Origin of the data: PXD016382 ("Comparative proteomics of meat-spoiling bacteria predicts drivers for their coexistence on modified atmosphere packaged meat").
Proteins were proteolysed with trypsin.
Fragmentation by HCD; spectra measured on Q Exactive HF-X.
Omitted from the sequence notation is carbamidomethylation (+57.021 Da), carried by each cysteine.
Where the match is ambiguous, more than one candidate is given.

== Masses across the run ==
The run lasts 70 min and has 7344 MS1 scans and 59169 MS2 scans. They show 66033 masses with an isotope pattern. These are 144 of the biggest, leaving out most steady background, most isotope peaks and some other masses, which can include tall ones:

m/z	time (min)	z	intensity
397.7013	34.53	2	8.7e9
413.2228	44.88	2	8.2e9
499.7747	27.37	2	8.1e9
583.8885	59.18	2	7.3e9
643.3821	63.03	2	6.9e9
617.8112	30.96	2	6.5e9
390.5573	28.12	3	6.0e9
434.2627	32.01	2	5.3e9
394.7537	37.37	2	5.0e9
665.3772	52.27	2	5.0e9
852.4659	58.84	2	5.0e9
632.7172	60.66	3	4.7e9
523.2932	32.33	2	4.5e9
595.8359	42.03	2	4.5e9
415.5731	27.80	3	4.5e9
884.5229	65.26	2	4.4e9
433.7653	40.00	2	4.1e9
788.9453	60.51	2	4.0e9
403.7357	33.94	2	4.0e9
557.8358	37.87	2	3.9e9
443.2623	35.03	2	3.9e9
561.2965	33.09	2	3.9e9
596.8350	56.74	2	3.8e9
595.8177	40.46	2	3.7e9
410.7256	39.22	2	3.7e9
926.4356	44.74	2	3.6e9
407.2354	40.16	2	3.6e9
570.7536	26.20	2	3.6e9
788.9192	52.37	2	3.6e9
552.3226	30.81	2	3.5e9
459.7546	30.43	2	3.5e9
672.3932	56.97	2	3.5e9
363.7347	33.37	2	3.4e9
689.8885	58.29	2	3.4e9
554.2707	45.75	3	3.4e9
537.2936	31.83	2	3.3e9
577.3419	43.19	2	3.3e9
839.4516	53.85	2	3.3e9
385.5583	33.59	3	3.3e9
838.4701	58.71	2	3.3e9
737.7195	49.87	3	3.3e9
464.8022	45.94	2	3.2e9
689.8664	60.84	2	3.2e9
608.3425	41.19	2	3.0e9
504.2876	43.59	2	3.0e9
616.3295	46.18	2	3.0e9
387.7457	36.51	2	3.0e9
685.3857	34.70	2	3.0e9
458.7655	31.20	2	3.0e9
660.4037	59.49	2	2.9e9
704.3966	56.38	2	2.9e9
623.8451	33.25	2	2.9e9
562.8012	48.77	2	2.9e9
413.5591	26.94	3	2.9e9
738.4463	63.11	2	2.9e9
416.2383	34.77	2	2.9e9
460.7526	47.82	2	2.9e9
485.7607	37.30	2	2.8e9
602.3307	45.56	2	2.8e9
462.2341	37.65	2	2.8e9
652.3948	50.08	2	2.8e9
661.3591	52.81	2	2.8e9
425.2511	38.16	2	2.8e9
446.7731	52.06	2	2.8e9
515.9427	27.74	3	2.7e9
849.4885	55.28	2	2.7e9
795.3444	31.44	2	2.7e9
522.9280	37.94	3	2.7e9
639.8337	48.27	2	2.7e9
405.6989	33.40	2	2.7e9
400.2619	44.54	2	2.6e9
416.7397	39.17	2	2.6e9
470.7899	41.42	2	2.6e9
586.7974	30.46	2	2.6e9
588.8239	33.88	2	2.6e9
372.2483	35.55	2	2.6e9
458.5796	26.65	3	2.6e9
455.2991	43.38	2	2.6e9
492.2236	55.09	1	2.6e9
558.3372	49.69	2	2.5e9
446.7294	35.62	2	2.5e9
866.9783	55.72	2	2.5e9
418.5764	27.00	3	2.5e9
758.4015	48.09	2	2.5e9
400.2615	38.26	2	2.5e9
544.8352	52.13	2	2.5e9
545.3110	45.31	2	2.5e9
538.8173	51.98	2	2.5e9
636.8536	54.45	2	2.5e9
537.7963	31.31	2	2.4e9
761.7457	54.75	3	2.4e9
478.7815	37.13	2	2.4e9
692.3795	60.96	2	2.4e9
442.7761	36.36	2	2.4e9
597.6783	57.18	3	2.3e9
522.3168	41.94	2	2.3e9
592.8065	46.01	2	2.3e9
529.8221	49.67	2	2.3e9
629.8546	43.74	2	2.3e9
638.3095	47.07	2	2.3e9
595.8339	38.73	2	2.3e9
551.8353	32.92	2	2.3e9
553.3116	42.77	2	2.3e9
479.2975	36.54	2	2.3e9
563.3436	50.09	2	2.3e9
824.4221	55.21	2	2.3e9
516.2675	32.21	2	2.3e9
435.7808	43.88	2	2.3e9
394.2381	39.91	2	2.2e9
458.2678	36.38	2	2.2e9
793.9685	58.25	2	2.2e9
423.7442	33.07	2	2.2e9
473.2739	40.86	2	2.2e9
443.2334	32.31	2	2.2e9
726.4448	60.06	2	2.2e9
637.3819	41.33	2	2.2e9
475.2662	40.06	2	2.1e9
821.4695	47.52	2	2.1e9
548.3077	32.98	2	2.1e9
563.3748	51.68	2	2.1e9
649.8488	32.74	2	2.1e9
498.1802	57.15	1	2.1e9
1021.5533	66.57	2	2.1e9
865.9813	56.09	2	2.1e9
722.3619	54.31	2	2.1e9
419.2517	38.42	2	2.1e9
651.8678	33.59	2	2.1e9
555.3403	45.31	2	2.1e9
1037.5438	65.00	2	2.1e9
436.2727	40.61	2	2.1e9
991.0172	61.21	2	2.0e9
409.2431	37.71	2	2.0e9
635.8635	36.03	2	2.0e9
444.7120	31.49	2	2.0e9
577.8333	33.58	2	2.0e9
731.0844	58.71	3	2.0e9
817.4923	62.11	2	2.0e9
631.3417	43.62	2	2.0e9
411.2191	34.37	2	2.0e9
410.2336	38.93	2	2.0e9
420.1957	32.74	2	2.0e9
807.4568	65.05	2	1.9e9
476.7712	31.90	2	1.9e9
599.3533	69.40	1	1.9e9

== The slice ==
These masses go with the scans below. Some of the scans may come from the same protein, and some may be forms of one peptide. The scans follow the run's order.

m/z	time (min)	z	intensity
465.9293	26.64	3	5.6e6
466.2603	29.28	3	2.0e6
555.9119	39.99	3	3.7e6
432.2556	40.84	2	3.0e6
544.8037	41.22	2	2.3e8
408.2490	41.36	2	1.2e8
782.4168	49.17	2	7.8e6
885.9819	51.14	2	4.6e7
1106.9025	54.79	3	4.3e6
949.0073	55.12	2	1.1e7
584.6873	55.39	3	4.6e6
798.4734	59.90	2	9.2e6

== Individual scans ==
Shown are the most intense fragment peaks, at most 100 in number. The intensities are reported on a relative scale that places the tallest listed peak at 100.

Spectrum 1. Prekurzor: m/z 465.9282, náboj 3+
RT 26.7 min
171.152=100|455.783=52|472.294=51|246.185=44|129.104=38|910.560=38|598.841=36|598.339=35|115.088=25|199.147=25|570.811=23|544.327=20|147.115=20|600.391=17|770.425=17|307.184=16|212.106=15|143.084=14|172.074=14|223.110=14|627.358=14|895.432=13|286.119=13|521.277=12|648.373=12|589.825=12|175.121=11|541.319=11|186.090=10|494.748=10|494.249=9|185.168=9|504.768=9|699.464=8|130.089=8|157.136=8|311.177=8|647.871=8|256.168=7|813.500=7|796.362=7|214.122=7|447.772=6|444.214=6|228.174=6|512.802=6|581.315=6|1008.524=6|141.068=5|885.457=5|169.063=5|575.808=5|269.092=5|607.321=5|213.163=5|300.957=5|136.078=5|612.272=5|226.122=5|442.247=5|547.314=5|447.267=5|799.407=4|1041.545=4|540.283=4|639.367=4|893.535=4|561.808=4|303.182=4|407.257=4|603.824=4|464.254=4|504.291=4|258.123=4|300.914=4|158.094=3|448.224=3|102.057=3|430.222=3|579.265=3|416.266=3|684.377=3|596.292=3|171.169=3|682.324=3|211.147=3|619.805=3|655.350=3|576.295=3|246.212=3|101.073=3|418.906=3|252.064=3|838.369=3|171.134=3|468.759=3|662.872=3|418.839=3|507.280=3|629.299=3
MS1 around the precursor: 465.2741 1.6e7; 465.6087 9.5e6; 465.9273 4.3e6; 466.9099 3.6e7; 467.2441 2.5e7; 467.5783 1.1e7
Best match: AAIVNKDHSVDVK
Conf.: good
From: Alcohol dehydrogenase (adhP, A0A2X0PXZ1)
Explained peaks: 115.088: a(2); 129.104: y(1)-H2O; 130.089: y(1)-NH3; 143.084: b(2); 147.115: y(1); 228.174: a(3); 246.185: y(2); 256.168: b(3); 464.254: y(8)^2; 468.759: b(9)^2; 521.277: y(9)^2; 547.314: y(5); 561.808: y(10)-H2O^2; 570.811: y(10)^2; 575.808: b(11)^2; 627.358: y(11)^2; 662.872: y(12)^2; 684.377: y(6); 799.407: y(7); 1041.545: y(9)
Likely also present: ANAEKDPEAGLQR (3+), giving 175.121: y(1); 186.090: b(2); 303.182: y(2); 416.266: y(3); 544.327: y(5); 629.299: b(6); 770.425: y(7); 885.457: y(8)

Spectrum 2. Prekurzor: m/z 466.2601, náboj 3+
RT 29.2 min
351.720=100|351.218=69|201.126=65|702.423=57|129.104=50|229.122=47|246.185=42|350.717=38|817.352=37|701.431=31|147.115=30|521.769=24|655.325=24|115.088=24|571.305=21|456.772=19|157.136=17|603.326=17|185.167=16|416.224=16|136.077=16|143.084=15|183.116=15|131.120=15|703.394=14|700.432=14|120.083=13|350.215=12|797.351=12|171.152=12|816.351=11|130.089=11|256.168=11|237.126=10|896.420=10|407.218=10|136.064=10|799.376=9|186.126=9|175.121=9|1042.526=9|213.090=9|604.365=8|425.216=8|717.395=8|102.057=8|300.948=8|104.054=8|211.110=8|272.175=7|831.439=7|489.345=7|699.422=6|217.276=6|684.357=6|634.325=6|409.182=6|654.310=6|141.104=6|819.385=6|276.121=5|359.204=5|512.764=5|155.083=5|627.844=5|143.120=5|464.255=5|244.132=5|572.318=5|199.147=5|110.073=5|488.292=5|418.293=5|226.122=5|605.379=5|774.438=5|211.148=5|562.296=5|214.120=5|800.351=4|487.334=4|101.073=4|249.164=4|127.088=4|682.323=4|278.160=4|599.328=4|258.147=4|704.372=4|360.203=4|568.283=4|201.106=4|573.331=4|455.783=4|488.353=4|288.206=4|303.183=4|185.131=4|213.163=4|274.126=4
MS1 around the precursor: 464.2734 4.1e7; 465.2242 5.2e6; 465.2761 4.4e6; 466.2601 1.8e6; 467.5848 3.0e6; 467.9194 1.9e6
Against scan 1, this peptide measures about 1.00 Da heavier. Shared peaks include scan 1's b(2), b(3), y(1), y(2) and y(8)^2. Shifted by that mass, divided by the ion's charge: scan 1's y(9) to 1042.526, y(9)^2 to 521.769, y(10)^2 to 571.305, y(11)^2 to 627.844.
Best match: AAIVN(deam)KDHSVDVK
Conf.: firm
From: Alcohol dehydrogenase (adhP, A0A2X0PXZ1)
Explained peaks: 110.073: H immonium; 115.088: a(2); 129.104: y(1)-H2O; 130.089: y(1)-NH3; 143.084: b(2); 147.115: y(1); 246.185: y(2); 256.168: b(3); 464.255: y(8)^2; 512.764: y(9)-H2O^2; 521.769: y(9)^2; 562.296: y(10)-H2O^2; 571.305: y(10)^2; 627.844: y(11)^2; 1042.526: y(9)

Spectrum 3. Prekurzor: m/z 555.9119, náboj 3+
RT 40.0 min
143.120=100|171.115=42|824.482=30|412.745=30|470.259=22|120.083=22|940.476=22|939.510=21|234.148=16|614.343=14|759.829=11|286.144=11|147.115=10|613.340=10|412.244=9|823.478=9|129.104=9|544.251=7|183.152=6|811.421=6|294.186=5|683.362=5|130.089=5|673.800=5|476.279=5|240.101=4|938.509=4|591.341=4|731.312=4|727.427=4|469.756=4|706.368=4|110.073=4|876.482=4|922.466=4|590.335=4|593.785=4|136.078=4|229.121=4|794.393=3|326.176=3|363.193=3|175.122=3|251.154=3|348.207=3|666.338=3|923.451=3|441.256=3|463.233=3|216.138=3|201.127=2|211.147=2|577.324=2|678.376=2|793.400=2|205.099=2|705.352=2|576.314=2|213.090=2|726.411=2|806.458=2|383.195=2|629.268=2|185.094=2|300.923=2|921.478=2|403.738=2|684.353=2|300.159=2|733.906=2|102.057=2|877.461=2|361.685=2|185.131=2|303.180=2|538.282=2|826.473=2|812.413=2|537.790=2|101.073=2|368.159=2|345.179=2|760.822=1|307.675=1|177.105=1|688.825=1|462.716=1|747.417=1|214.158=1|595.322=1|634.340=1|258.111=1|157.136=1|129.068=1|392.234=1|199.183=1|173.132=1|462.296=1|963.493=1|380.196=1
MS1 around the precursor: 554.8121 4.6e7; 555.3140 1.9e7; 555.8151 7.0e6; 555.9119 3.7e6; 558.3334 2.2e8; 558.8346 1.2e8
Best match: FGDCVYSDDEFRR
Conf.: good
From: Uncharacterized protein (CNY62_02520, A0A291BVV4)
Explained peaks: 102.057: E immonium; 120.083: F immonium; 136.078: Y immonium; 175.122: y(1); 177.105: a(2); 205.099: b(2); 361.685: y(5)^2; 462.716: y(7)^2; 544.251: y(8)^2; 593.785: y(9)^2; 673.800: y(10)^2; 705.352: y(5)-NH3; 731.312: y(11)^2; 759.829: y(12)^2
Likely also present: GIDPIHLESK (2+), giving 147.115: y(1); 171.115: b(2); 234.148: y(2); 286.144: b(3); 363.193: y(3); 383.195: b(4); 476.279: y(4); 613.340: y(5); 823.478: y(7); 938.509: y(8)

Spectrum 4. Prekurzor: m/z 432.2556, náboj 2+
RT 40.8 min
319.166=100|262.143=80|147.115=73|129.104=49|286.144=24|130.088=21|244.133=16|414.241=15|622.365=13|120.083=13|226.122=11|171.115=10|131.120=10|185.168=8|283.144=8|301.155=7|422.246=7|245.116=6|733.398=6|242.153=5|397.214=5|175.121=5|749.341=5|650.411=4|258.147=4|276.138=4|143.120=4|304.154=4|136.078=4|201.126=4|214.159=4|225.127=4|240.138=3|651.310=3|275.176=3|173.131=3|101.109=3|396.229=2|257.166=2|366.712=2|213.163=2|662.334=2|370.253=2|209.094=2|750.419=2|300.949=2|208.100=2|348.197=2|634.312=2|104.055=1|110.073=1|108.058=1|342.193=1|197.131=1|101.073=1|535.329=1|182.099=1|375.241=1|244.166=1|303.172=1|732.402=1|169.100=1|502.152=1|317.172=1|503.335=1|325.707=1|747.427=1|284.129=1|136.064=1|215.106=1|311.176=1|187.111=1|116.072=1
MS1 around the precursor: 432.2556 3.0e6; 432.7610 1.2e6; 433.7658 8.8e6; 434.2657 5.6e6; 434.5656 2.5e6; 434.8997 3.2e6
Best match: LQSIFQK
Conf.: good
From: GHKL domain-containing protein (CNY62_09145, A0A1D2LE18)
Explained peaks: 101.073: Q immonium; 101.109: K immonium; 120.083: F immonium; 129.104: y(1)-H2O; 130.088: y(1)-NH3; 147.115: y(1); 214.159: a(2); 225.127: b(2)-NH3; 242.153: b(2); 257.166: y(2)-H2O; 258.147: y(2)-NH3; 275.176: y(2); 303.172: y(5)-NH3^2; 311.176: b(3)-H2O; 348.197: internal SIF; 366.712: y(6)-H2O^2; 422.246: y(3); 535.329: y(4); 622.365: y(5); 733.398: y(6)-NH3; 750.419: y(6)

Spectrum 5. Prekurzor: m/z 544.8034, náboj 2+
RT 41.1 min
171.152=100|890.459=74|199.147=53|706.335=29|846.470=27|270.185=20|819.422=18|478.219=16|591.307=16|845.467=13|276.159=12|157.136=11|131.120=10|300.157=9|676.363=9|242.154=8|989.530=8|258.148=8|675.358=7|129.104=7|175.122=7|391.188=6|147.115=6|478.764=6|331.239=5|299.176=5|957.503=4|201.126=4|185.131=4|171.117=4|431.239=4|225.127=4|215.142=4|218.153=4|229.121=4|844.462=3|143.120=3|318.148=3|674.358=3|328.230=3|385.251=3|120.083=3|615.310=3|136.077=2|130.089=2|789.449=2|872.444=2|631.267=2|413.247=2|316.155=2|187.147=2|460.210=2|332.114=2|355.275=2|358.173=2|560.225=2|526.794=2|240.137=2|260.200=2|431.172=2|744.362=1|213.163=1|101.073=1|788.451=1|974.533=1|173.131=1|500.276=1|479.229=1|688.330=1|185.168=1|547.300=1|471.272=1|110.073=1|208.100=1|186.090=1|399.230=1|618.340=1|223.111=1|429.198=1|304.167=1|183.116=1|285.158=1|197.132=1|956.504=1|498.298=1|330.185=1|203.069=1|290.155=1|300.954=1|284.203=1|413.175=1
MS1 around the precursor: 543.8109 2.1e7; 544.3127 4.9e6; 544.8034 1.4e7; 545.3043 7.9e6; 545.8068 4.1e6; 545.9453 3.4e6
Best match: VVAIDISDEK
Conf.: firm
From: Alcohol dehydrogenase (adhP, A0A2X0PXZ1)
Explained peaks: 129.104: y(1)-H2O; 130.089: y(1)-NH3; 143.120: internal VA-CO; 147.115: y(1); 157.136: internal AI-CO; 171.117: internal VA; 171.152: a(2); 173.131: internal IS-CO; 183.116: internal IS-H2O; 185.131: internal AI; 199.147: b(2); 201.126: internal IS; 203.069: internal SD; 229.121: internal ID; 258.148: y(2)-H2O; 270.185: b(3); 276.159: y(2); 284.203: internal VAI; 316.155: internal DIS; 332.114: internal SDE; 391.188: y(3); 399.230: internal VAID; 413.247: internal AIDI; 460.210: y(4)-H2O; 478.219: y(4); 498.298: b(5); 591.307: y(5); 688.330: y(6)-H2O; 706.335: y(6); 819.422: y(7); 872.444: y(8)-H2O; 890.459: y(8); 989.530: y(9)

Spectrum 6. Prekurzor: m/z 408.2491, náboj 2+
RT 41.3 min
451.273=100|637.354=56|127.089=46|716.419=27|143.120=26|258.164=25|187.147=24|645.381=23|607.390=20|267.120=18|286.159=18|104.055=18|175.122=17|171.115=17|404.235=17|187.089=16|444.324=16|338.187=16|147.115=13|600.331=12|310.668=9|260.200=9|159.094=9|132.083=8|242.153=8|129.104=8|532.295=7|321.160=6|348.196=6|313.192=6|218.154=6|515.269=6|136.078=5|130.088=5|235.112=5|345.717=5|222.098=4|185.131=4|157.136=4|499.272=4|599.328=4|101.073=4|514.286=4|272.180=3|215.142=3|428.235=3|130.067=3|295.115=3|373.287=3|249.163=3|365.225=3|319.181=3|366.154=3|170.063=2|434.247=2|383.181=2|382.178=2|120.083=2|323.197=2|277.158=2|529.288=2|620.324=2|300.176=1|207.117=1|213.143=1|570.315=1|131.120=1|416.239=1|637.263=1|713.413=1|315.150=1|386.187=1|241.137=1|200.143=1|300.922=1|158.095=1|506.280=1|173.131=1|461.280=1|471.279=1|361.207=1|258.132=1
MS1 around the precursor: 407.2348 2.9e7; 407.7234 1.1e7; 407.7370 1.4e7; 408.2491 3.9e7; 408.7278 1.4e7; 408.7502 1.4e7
Best match: VALQWAK
Conf.: firm
From: N-acetyltransferase (BTBSAS_280016, A0A1D2K1M5)
Explained peaks: 101.073: Q immonium; 129.104: y(1)-H2O; 130.088: y(1)-NH3; 143.120: a(2); 147.115: y(1); 159.094: W immonium; 171.115: b(2); 200.143: y(2)-H2O; 218.154: y(2); 313.192: internal ALQ; 323.197: y(5)^2; 386.187: internal QWA; 404.235: y(3); 428.235: internal LQW; 499.272: internal ALQW; 514.286: y(4)-H2O; 515.269: y(4)-NH3; 532.295: y(4); 645.381: y(5); 716.419: y(6)

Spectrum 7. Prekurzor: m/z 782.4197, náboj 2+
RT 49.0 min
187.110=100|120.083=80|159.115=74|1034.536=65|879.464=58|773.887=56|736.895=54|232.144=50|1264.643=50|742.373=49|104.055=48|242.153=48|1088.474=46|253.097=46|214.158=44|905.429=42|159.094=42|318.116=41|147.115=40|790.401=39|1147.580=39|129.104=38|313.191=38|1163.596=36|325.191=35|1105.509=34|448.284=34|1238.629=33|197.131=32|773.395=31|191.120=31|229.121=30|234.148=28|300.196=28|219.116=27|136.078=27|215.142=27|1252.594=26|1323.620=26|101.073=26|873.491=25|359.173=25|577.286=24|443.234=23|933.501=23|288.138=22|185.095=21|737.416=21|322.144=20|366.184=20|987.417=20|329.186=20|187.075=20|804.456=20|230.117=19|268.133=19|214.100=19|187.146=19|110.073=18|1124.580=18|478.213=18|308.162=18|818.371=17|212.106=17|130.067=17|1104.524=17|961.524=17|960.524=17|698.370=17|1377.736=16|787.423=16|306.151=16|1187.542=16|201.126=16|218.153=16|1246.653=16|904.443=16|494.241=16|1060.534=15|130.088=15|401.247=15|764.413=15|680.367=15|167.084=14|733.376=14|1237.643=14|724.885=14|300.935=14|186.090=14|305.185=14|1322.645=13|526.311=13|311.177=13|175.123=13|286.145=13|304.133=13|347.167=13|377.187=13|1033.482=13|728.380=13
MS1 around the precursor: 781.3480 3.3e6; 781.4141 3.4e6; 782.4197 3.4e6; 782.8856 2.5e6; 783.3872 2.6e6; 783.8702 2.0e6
Best match: SVLTETEENITLSK
Conf.: firm
From: N-acetyltransferase (BTBSAS_280016, A0A1D2K1M5)
Explained peaks: 129.104: y(1)-H2O; 130.088: y(1)-NH3; 147.115: y(1); 159.115: a(2); 187.110: b(2); 234.148: y(2); 300.196: b(3); 311.177: internal NIT-H2O; 329.186: internal NIT; 401.247: b(4); 448.284: y(4); 680.367: y(12)-H2O^2; 742.373: b(7)-H2O; 787.423: y(7)-NH3; 804.456: y(7); 933.501: y(8); 1163.596: y(10); 1264.643: y(11); 1377.736: y(12)

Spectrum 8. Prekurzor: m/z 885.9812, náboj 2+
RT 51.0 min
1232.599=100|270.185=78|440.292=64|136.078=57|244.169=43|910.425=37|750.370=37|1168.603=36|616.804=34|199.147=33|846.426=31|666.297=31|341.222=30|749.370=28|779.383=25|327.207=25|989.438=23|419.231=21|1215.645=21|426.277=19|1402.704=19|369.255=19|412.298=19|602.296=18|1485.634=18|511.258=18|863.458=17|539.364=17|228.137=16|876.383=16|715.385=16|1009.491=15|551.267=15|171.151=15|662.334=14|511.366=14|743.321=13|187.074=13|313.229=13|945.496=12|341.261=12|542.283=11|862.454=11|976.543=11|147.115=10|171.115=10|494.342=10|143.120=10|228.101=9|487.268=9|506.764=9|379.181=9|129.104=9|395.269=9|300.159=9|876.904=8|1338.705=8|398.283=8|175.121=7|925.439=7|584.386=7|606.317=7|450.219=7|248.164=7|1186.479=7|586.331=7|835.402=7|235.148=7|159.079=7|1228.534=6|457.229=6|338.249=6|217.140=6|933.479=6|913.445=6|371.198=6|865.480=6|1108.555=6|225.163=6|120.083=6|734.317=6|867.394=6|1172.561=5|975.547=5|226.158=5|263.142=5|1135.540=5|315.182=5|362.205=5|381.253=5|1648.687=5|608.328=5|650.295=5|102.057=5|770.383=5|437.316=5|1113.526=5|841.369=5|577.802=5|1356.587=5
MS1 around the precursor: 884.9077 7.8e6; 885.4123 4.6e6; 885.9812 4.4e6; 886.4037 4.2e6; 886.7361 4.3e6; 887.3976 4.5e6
Best match: VVAVGLPSDSM(ox)DLNIPK
Conf.: firm
From: Alcohol dehydrogenase (adhP, A0A2X0PXZ1)
Explained peaks: 129.104: y(1)-H2O; 147.115: y(1); 171.151: a(2); 199.147: b(2); 226.158: y(2)-H2O; 228.137: internal AVG; 244.169: y(2); 270.185: b(3); 327.207: internal VAVG; 341.222: internal LNI; 341.261: a(4); 369.255: b(4); 398.283: a(5); 426.277: b(5); 511.366: a(6); 539.364: b(6); 584.386: y(5); 616.804: y(11)^2; 933.479: y(8); 1135.540: y(10); 1168.603: y(11)-CH4SO; 1232.599: y(11); 1338.705: y(13)-CH4SO; 1402.704: y(13)

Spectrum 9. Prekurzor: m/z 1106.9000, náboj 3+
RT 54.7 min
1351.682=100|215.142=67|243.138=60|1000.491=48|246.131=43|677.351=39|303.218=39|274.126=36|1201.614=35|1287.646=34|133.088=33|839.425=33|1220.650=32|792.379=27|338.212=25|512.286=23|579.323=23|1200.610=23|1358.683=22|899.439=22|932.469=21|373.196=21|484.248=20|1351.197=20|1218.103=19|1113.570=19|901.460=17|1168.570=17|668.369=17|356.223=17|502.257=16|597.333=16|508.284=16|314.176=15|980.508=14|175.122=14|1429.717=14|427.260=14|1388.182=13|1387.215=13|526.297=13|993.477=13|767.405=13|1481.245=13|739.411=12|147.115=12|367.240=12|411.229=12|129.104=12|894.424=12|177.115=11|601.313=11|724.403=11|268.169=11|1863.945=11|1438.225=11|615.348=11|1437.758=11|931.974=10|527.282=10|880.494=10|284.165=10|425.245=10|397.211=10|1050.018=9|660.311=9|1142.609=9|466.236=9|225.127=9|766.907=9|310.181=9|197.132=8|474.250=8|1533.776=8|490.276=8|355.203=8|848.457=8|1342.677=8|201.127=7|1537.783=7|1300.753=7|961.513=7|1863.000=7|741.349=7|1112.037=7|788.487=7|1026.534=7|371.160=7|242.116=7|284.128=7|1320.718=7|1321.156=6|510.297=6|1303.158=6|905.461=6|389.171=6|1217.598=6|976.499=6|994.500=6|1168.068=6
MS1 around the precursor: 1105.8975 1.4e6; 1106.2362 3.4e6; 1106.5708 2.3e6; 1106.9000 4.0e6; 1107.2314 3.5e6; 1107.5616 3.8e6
Best match: CIVTADYAVKVPEGLDSAAASSITCAGVTTYK
Conf.: firm
From: Alcohol dehydrogenase (adhP, A0A2X0PXZ1)
Explained peaks: 129.104: y(1)-H2O; 147.115: y(1); 246.131: a(2); 274.126: b(2); 284.128: internal PEG; 310.181: y(2); 373.196: b(3); 397.211: internal PEGL; 411.229: y(3); 474.250: b(4); 660.311: b(6); 668.369: y(6); 739.411: y(7); 894.424: b(8); 899.439: y(8); 993.477: b(9); 1000.491: y(9); 1050.018: y(21)^2; 1113.570: y(10); 1200.610: y(11); 1201.614: b(24)-H2O^2; 1220.650: b(11); 1287.646: y(12); 1358.683: y(13); 1429.717: y(14)

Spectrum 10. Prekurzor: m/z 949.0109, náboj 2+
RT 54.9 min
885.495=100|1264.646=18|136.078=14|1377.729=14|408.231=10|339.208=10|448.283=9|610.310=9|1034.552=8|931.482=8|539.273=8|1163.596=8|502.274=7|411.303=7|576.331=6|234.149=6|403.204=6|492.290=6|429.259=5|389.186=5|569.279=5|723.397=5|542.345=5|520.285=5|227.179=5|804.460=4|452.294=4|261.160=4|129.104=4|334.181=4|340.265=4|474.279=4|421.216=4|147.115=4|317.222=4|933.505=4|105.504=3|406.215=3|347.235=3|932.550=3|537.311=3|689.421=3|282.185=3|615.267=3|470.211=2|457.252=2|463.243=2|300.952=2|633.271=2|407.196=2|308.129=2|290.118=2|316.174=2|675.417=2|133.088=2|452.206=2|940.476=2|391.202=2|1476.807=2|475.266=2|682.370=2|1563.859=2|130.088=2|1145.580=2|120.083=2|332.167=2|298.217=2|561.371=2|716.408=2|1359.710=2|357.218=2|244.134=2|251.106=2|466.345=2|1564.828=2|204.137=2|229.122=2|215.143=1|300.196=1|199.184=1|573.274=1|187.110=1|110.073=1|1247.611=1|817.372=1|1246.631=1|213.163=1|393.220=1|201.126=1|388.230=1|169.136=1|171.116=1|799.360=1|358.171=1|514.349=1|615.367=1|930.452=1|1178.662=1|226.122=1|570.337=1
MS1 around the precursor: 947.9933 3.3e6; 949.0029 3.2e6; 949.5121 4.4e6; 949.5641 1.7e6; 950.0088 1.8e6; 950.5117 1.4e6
Compared with scan 7, the neutral mass is about 333.18 Da heavier. Shared peaks include scan 7's y(1), y(2), y(4), y(7), y(8), y(10), y(11) and y(12). Moved by the same mass: that scan's b(2) to 520.285 (b(5) here).
Best match: LGYSVLTETEENITLSK
Conf.: firm
From: N-acetyltransferase (BTBSAS_280016, A0A1D2K1M5)
Explained peaks: 129.104: y(1)-H2O; 130.088: y(1)-NH3; 136.078: Y immonium; 147.115: y(1); 171.116: b(2); 234.149: y(2); 282.185: internal SVL-H2O; 290.118: internal GYS-H2O; 300.196: internal SVL; 308.129: internal GYS; 316.174: b(3)-H2O; 334.181: b(3); 347.235: y(3); 393.220: a(4); 403.204: b(4)-H2O; 407.196: internal GYSV; 421.216: b(4); 448.283: y(4); 492.290: a(5); 502.274: b(5)-H2O; 520.285: b(5); 561.371: y(5); 615.367: b(6)-H2O; 675.417: y(6); 716.408: b(7)-H2O; 804.460: y(7); 933.505: y(8); 1034.552: y(9); 1145.580: y(10)-H2O; 1163.596: y(10); 1246.631: y(11)-H2O; 1247.611: y(11)-NH3; 1264.646: y(11); 1359.710: y(12)-H2O; 1377.729: y(12); 1476.807: y(13)

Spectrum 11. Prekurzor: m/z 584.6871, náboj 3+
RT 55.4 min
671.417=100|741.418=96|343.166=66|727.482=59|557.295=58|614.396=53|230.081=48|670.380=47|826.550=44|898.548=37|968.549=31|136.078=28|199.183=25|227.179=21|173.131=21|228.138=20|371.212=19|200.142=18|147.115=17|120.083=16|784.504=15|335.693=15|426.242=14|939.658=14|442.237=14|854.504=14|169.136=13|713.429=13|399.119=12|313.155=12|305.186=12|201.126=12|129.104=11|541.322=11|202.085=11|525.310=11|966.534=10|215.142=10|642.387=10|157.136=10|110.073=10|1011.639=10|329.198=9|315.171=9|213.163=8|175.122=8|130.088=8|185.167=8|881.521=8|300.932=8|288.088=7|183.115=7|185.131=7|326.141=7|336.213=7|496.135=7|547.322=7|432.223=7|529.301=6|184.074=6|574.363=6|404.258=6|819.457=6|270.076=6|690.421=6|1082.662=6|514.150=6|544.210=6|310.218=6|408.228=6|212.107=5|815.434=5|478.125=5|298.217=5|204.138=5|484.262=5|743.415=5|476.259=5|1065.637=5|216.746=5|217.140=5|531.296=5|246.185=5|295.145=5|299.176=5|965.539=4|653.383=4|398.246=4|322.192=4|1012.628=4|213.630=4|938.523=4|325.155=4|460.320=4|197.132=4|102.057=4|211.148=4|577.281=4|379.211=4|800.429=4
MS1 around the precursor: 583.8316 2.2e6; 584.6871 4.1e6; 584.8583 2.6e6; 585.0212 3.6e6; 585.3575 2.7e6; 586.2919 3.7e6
Best match: RTAPMLALNLPNTLVK
Conf.: firm
From: Oxidoreductase (BTBSAS_20087, A0A2X0S1G7)
Explained peaks: 129.104: y(1)-H2O; 130.088: y(1)-NH3; 147.115: y(1); 213.630: b(4)^2; 246.185: y(2); 295.145: internal PNT-H2O; 298.217: internal LAL; 299.176: internal ALN; 313.155: internal PNT; 329.198: b(3); 335.693: b(6)^2; 336.213: y(6)^2; 371.212: b(7)^2; 426.242: internal LPNT; 460.320: y(4); 476.259: b(9)-NH3^2; 525.310: internal PNTLV; 529.301: a(5); 541.322: b(10)^2; 557.295: b(5); 574.363: y(5); 642.387: a(6); 670.380: b(6); 671.417: y(6); 741.418: b(7); 784.504: y(7); 854.504: b(8); 881.521: y(8)-NH3; 898.548: y(8); 968.549: b(9); 1011.639: y(9); 1065.637: y(10)-NH3; 1082.662: y(10)
Likely also present: NDLVLPLVTGK (2+), giving 204.138: y(2); 230.081: b(2); 305.186: y(3); 343.166: b(3); 404.258: y(4); 442.237: b(4); 614.396: y(6); 727.482: y(7); 826.550: y(8)

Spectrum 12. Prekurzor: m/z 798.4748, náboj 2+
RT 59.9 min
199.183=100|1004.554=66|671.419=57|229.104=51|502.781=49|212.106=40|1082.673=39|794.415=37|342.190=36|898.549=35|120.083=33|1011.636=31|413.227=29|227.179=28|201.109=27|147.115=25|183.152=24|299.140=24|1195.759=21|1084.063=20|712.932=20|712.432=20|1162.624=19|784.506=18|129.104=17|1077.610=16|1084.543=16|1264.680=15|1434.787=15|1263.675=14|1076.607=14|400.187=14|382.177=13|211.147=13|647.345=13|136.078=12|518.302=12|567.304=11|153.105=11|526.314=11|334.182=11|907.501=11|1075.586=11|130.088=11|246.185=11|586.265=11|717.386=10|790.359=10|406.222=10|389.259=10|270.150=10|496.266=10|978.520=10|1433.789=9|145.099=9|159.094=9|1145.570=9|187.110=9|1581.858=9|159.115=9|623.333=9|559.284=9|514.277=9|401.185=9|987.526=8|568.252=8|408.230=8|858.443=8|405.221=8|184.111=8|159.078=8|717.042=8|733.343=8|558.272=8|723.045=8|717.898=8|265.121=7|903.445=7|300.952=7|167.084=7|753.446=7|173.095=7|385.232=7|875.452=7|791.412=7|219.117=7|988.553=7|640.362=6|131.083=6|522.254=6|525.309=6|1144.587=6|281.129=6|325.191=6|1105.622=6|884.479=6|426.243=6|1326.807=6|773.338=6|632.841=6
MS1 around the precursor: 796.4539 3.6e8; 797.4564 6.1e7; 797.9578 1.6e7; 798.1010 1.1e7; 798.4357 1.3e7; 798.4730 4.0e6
Relative to scan 11, the neutral mass is about 156.10 Da lighter. Shared peaks include scan 11's y(1), y(2), y(6), y(7), y(8), y(9) and y(10). Moved by the same mass: scan 11's b(3) to 173.095 (b(2) here), b(6) to 514.277 (b(5) here).
Best match: TAPMLALNLPNTLVK
Conf.: firm
From: Oxidoreductase (BTBSAS_20087, A0A2X0S1G7)
Explained peaks: 129.104: y(1)-H2O; 130.088: y(1)-NH3; 145.099: a(2); 147.115: y(1); 173.095: b(2); 246.185: y(2); 270.150: b(3); 325.191: internal NLP; 342.190: internal PML; 413.227: internal APML; 426.243: internal LPNT; 496.266: b(5)-H2O; 514.277: b(5); 525.309: internal PNTLV; 526.314: internal PMLAL; 567.304: b(6)-H2O; 640.362: internal PMLALN; 671.419: y(6); 712.432: y(13)^2; 712.932: y(13)^2 M+1; 784.506: y(7); 898.549: y(8); 1011.636: y(9); 1082.673: y(10); 1195.759: y(11); 1326.807: y(12)

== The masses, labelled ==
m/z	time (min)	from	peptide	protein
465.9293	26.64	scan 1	AAIVNKDHSVDVK	adhP
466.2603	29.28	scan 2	AAIVN(deam)KDHSVDVK	adhP
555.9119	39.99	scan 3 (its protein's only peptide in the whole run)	FGDCVYSDDEFRR	Uncharacterized protein (A0A291BVV4) (rests on one peptide)
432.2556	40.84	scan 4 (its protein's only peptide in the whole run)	LQSIFQK	GHKL domain-containing protein (A0A1D2LE18) (rests on one peptide)
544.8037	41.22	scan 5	VVAIDISDEK	adhP
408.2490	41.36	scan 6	VALQWAK	N-acetyltransferase (A0A1D2K1M5)
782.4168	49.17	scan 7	SVLTETEENITLSK	N-acetyltransferase (A0A1D2K1M5)
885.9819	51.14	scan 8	VVAVGLPSDSM(ox)DLNIPK	adhP
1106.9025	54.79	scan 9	CIVTADYAVKVPEGLDSAAASSITCAGVTTYK	adhP
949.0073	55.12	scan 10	LGYSVLTETEENITLSK	N-acetyltransferase (A0A1D2K1M5)
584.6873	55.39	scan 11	RTAPMLALNLPNTLVK	Oxidoreductase (A0A2X0S1G7)
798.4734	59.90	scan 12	TAPMLALNLPNTLVK	Oxidoreductase (A0A2X0S1G7)

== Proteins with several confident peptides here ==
- Scans 1, 2, 5, 8 and 9: 4 peptides of Alcohol dehydrogenase (adhP, A0A2X0PXZ1). These scans cover residues 5-17, 123-154, 191-200 and 257-273 of its 338 residues.
- Scans 6, 7 and 10: 3 peptides of N-acetyltransferase (BTBSAS_280016, A0A1D2K1M5). These scans cover residues 108-114 and 139-155 of its 157 residues.
- Scans 11 and 12: 2 peptides of Oxidoreductase (BTBSAS_20087, A0A2X0S1G7). These scans cover residues 35-50 of its 240 residues.